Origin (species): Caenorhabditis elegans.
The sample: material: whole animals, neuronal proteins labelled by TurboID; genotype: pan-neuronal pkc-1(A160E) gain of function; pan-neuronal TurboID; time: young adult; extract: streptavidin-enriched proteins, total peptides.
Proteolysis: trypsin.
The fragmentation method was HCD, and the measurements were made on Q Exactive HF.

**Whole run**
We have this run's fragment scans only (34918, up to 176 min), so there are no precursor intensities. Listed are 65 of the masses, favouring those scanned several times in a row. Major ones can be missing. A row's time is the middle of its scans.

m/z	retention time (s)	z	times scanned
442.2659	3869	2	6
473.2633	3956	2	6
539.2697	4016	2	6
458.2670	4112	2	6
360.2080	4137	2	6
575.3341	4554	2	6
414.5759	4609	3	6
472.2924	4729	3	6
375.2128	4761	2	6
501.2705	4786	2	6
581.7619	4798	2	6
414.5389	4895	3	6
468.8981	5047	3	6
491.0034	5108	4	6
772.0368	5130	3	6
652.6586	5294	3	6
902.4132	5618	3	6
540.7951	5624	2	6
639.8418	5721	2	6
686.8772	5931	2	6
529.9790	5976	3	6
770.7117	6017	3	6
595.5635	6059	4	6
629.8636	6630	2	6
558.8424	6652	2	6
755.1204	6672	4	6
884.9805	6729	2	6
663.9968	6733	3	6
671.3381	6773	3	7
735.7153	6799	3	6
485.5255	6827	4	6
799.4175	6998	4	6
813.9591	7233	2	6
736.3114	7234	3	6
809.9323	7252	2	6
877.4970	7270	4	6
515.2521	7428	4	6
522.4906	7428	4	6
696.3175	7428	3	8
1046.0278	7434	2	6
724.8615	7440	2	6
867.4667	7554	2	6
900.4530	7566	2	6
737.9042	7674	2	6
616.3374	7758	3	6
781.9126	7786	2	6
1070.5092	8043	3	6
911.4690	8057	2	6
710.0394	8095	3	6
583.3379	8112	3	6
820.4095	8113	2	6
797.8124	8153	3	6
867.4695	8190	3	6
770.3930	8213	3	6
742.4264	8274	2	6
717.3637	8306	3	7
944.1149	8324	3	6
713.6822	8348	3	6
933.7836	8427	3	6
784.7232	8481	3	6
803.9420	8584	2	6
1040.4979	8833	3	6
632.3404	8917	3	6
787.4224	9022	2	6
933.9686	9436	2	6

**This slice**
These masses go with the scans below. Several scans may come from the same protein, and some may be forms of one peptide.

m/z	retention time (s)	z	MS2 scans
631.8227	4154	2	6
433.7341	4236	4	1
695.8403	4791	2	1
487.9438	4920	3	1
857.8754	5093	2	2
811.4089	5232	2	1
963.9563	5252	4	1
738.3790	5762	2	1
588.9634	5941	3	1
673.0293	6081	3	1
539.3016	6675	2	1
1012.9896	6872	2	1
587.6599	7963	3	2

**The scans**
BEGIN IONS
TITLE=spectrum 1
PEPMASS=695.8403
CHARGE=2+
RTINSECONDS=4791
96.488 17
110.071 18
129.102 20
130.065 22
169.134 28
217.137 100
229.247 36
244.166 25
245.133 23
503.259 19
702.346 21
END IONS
Candidate: IMEAGDTAVC(+57.02)VPK (prob. 0.75)
From: tRNA (cytosine(34)-C(5))-methyltransferase (nsun-2, Q9BL15), if the peptide is right
Peak identities:
- 129.102: y1-H2O
- 217.137: a2
- 244.166: y2
- 245.133: b2
- 503.259: y4

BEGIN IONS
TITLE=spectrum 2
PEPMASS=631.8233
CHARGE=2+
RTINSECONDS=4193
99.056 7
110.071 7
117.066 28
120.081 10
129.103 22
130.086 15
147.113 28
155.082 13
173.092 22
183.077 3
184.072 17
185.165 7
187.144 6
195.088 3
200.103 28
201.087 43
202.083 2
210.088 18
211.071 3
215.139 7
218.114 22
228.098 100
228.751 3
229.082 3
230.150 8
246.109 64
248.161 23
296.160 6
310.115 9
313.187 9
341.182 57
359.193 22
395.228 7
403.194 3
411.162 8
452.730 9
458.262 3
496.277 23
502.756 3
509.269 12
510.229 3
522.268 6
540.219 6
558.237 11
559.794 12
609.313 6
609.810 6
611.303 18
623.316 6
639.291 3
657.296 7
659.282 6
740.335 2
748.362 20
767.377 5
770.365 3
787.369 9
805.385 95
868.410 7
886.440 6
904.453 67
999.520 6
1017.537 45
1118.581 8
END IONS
Candidate: unknown

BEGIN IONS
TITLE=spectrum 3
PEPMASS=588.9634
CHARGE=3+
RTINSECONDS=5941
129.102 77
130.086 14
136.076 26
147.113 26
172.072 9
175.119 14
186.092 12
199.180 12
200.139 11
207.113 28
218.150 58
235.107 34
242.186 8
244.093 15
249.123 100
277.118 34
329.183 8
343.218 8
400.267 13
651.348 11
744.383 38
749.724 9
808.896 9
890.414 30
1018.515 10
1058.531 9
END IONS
Candidate: no confident match

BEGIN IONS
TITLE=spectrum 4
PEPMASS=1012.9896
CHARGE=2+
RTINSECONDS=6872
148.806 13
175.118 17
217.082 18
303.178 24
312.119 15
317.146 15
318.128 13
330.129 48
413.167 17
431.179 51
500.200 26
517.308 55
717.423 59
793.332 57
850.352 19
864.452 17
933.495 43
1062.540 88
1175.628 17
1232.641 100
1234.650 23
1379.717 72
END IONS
Candidate: (+42.01)-ASETSQFGIETDSITLQR (prob. 0.99)
From: Fructose-1,6-bisphosphatase isozyme 2 (fbp-1, G5EBJ7)
Peak identities:
- 175.118: y1
- 217.082: int SE
- 303.178: y2
- 312.119: b3-H2O
- 317.146: int TSQ
- 318.128: int SET
- 330.129: b3
- 413.167: b4-H2O
- 431.179: b4
- 500.200: b5-H2O
- 517.308: y4
- 717.423: y6
- 793.332: b7
- 850.352: b8
- 933.495: y8
- 1062.540: y9
- 1175.628: y10
- 1232.641: y11
- 1379.717: y12

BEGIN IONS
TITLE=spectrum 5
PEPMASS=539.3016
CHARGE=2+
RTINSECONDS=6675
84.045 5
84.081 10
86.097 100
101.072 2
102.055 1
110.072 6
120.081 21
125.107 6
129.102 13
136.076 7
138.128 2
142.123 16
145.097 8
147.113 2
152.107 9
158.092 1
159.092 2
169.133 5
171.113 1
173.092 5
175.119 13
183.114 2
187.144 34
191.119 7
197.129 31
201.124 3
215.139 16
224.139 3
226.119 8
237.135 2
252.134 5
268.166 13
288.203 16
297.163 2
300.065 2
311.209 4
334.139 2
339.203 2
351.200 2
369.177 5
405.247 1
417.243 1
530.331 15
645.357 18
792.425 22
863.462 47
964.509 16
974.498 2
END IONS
Candidate: LTAFDLEIR (prob. 0.99)
From: 32 kDa beta-galactoside-binding lectin lec-3 (lec-3, Q09581)
Peak identities:
- 84.045: imm(E-H2O)
- 86.097: imm(L/I)
- 102.055: imm(E)
- 120.081: imm(F)
- 145.097: int TA-CO
- 158.092: y1-NH3
- 173.092: int TA
- 175.119: y1
- 187.144: a2
- 197.129: b2-H2O
- 215.139: b2
- 268.166: b3-H2O
- 288.203: y2
- 334.139: int AFD
- 417.243: y3
- 530.331: y4
- 645.357: y5
- 792.425: y6
- 863.462: y7
- 964.509: y8

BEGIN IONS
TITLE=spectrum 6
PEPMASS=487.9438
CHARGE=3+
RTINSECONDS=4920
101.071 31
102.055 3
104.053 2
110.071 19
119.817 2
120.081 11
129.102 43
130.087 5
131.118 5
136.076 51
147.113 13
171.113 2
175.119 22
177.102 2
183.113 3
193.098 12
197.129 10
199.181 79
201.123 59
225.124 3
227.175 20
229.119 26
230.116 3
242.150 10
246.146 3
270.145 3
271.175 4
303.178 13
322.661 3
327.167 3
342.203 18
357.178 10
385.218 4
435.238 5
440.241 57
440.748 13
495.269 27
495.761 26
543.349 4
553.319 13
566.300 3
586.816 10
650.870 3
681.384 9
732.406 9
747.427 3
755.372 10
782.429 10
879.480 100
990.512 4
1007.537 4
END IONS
Candidate: ILDIQPTQIHQR (prob. 0.99)
From: Fructose-1,6-bisphosphatase isozyme 2 (fbp-1, G5EBJ7)
Peak identities:
- 101.071: imm(Q)
- 110.071: imm(H)
- 175.119: y1
- 199.181: a2
- 201.123: int LD-CO
- 227.175: b2
- 229.119: int LD
- 242.150: int IQ
- 303.178: y2
- 327.167: int QPT
- 342.203: b3
- 357.178: int DIQ
- 440.241: y3
- 495.269: y8-H2O++
- 495.761: y8-NH3++
- 553.319: y4
- 681.384: y5
- 782.429: y6
- 879.480: y7
- 990.512: y8-NH3
- 1007.537: y8

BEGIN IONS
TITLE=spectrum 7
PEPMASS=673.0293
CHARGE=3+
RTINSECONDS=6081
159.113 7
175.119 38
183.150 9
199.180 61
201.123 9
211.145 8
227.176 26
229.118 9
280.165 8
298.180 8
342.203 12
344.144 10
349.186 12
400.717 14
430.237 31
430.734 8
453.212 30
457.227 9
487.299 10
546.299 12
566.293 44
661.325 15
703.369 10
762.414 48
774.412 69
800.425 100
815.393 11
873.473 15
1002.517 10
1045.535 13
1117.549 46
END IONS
Candidate: SDHLIPVPLSSAPTDQAIR (prob. 0.99)
From: Calcium-transporting ATPase (mca-3, Q95XP6)
Peak identities:
- 175.119: y1
- 183.150: int IP-CO
- 199.180: int LI-CO
- 201.123: int LS
- 211.145: int IP
- 227.176: int LI
- 400.717: y7++
- 430.237: b8++
- 453.212: b4
- 487.299: y4
- 566.293: b5
- 703.369: y6
- 762.414: b7
- 800.425: y7
- 1045.535: y10

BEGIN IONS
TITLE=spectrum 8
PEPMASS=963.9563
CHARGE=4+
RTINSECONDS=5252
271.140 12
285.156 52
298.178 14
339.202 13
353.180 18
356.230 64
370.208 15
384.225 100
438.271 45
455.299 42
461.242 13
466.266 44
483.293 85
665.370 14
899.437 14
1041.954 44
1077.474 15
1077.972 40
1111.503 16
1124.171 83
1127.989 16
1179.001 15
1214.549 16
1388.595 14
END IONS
Candidate: LGNVVPTVLGQSSSSATTAGTSSATTDHNPDHTAENEAK (prob. 0.60)
From: UBX domain-containing protein 2 (ubxn-2, Q9N2W5), if the peptide is right
Peak identities:
- 271.140: int GNV
- 285.156: b3
- 298.178: int VPT
- 356.230: a4
- 370.208: int GNVV
- 384.225: b4
- 455.299: a5
- 461.242: y4
- 466.266: b5-NH3
- 483.293: b5
- 1041.954: y20++
- 1077.474: y21++
- 1111.503: y10
- 1124.171: y34+++
- 1127.989: y22++

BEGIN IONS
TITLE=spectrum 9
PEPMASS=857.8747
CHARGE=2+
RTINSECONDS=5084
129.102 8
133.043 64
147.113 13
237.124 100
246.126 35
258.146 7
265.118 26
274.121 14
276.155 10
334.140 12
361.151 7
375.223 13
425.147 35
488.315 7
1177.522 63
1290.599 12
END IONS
Candidate: TYC(+57.02)LSDDDQEIVEK (prob. 0.99)
From: Patterned Expression Site (pes-8, A0A4V0INE6)
Peak identities:
- 129.102: y1-H2O
- 133.043: imm(C(cam))
- 147.113: y1
- 237.124: a2
- 246.126: int C(+57.02)L-CO
- 258.146: y2-H2O
- 265.118: b2
- 274.121: int C(+57.02)L
- 276.155: y2
- 361.151: int C(+57.02)LS
- 375.223: y3
- 425.147: b3
- 1177.522: y10
- 1290.599: y11

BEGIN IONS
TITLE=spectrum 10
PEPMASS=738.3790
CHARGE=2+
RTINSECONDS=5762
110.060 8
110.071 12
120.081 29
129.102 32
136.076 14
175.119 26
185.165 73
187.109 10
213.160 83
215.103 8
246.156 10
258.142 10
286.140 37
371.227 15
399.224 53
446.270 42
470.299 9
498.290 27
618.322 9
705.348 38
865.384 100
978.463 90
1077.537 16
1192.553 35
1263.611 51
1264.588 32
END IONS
Candidate: VLADVIC(+57.02)SGDGTLR (prob. 0.99)
From: tRNA (cytosine(34)-C(5))-methyltransferase (nsun-2, Q9BL15)
Peak identities:
- 175.119: y1
- 185.165: a2
- 187.109: int DV-CO
- 213.160: b2
- 215.103: int DV
- 286.140: int ADV
- 371.227: a4
- 399.224: b4
- 446.270: y4
- 470.299: a5
- 498.290: b5
- 618.322: y6
- 705.348: y7
- 865.384: y8
- 978.463: y9
- 1077.537: y10
- 1192.553: y11
- 1263.611: y12

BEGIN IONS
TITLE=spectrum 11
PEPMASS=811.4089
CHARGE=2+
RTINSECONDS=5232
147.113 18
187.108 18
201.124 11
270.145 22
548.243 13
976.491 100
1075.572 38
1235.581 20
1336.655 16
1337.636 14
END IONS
Candidate: VSVTC(+57.02)VGTDTQDIVK (prob. 0.90)
From: Patterned Expression Site (pes-8, A0A4V0INE6)
Peak identities:
- 147.113: y1
- 187.108: b2
- 201.124: int VT
- 976.491: y9
- 1075.572: y10
- 1235.581: y11
- 1336.655: y12

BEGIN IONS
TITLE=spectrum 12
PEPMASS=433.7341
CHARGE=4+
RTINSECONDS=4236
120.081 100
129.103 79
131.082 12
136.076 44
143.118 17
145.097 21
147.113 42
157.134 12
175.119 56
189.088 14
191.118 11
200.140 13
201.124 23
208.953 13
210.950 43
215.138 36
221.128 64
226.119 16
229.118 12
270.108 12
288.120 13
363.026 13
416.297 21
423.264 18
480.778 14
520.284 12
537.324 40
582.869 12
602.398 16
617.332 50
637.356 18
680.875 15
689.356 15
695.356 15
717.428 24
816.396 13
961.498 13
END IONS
Candidate: IEESAEIDKDSVIKR (prob. 0.99)
From: Translation initiation factor eIF2B subunit gamma (eif-2Bgamma, P80361)
Peak identities:
- 175.119: y1
- 200.140: y3-NH3++
- 215.138: a2
- 270.108: int ESA-H2O
- 288.120: int ESA
- 416.297: y3
- 423.264: y7++
- 480.778: y8++
- 537.324: y9++
- 602.398: y5
- 637.356: y11++
- 680.875: y12++
- 717.428: y6

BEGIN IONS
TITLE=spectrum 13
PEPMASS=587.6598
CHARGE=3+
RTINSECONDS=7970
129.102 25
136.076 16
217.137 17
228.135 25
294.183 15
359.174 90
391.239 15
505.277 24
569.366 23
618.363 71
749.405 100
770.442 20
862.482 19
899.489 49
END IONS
Candidate: KLDVLSNELMINMLK (prob. 0.99)
From: Fructose-1,6-bisphosphatase isozyme 2 (fbp-1, G5EBJ7)
Peak identities:
- 129.102: y1-H2O
- 228.135: int IN
- 359.174: int MIN
- 391.239: y3
- 505.277: y4
- 569.366: b5
- 618.363: y5
- 749.405: y6
- 770.442: b7
- 862.482: y7
- 899.489: b8

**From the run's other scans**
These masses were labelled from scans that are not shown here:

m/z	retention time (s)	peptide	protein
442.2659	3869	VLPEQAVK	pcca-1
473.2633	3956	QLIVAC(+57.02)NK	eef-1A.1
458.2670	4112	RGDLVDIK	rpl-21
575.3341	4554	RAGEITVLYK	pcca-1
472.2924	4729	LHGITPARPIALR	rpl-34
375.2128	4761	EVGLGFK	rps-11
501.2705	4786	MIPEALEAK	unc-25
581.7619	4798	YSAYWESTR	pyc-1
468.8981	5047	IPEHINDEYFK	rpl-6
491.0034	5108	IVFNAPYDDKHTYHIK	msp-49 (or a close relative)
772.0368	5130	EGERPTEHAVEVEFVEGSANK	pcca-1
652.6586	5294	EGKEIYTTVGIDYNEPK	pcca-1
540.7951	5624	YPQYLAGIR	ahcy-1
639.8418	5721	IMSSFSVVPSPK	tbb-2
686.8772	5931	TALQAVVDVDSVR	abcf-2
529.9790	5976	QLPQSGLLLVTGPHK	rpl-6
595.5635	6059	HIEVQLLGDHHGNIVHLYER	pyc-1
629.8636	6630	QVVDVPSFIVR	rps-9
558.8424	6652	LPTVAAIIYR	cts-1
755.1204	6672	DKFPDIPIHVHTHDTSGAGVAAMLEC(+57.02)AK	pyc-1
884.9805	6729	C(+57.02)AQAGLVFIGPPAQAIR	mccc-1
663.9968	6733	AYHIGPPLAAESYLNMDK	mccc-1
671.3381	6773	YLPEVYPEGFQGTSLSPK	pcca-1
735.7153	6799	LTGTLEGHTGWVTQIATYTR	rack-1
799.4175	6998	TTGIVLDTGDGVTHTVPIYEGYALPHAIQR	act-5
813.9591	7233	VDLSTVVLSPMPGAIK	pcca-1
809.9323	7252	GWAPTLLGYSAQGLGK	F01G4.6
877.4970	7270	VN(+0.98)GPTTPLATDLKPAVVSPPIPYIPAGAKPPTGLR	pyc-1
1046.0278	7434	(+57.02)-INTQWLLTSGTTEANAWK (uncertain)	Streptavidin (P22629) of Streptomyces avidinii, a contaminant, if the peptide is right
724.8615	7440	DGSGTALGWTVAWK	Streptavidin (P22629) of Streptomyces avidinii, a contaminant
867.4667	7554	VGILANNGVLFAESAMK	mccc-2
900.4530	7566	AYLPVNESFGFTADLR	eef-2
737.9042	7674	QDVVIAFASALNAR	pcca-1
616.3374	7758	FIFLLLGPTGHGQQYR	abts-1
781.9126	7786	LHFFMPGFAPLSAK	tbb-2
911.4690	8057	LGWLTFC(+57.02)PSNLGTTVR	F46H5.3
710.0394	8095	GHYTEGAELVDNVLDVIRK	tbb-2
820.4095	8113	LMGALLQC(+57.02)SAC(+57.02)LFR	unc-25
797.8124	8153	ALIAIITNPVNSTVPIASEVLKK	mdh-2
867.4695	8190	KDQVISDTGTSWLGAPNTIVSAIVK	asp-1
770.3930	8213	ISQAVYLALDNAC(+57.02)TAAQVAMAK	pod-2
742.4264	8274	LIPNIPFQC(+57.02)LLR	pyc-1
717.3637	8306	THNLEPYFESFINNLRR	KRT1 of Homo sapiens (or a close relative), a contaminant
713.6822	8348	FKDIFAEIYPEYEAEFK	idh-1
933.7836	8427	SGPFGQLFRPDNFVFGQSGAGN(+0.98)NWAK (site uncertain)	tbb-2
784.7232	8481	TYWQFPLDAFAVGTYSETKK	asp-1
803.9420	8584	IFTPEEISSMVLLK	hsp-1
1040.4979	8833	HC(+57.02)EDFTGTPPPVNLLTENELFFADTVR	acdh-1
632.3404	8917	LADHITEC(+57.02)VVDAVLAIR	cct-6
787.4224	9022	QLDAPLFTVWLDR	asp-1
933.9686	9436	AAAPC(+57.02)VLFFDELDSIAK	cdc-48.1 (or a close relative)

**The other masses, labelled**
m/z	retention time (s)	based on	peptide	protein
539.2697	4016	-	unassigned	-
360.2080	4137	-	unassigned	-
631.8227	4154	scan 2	unassigned	-
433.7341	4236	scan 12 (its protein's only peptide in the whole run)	IEESAEIDKDSVIKR	eif-2Bgamma (rests on one peptide)
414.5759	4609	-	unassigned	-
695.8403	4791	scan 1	IMEAGDTAVC(+57.02)VPK (uncertain)	nsun-2, if the peptide is right
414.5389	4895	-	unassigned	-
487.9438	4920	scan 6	ILDIQPTQIHQR	fbp-1
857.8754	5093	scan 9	TYC(+57.02)LSDDDQEIVEK	pes-8
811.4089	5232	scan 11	VSVTC(+57.02)VGTDTQDIVK	pes-8
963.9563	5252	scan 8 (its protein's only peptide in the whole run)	LGNVVPTVLGQSSSSATTAGTSSATTDHNPDHTAENEAK (uncertain)	ubxn-2, if the peptide is right (rests on one peptide)
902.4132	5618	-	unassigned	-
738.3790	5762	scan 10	VLADVIC(+57.02)SGDGTLR	nsun-2
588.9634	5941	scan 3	unassigned	-
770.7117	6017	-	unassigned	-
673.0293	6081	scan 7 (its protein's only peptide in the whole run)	SDHLIPVPLSSAPTDQAIR	mca-3 (rests on one peptide)
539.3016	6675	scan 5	LTAFDLEIR	lec-3
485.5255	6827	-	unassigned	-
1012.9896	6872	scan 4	(+42.01)-ASETSQFGIETDSITLQR	fbp-1
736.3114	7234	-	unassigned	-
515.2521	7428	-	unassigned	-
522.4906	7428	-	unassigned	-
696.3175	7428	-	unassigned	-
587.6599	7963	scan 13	KLDVLSNELMINMLK	fbp-1
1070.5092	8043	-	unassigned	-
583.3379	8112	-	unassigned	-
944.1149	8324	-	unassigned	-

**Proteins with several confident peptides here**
- Scans 4, 6 and 13: 3 peptides of Fructose-1,6-bisphosphatase isozyme 2 (fbp-1, G5EBJ7). These scans cover residues 2-19, 77-91 and 307-318 of its 341 residues.
- Scans 9 and 11: 2 peptides of Patterned Expression Site (pes-8, A0A4V0INE6). These scans cover residues 278-292 and 408-421 of its 464 residues.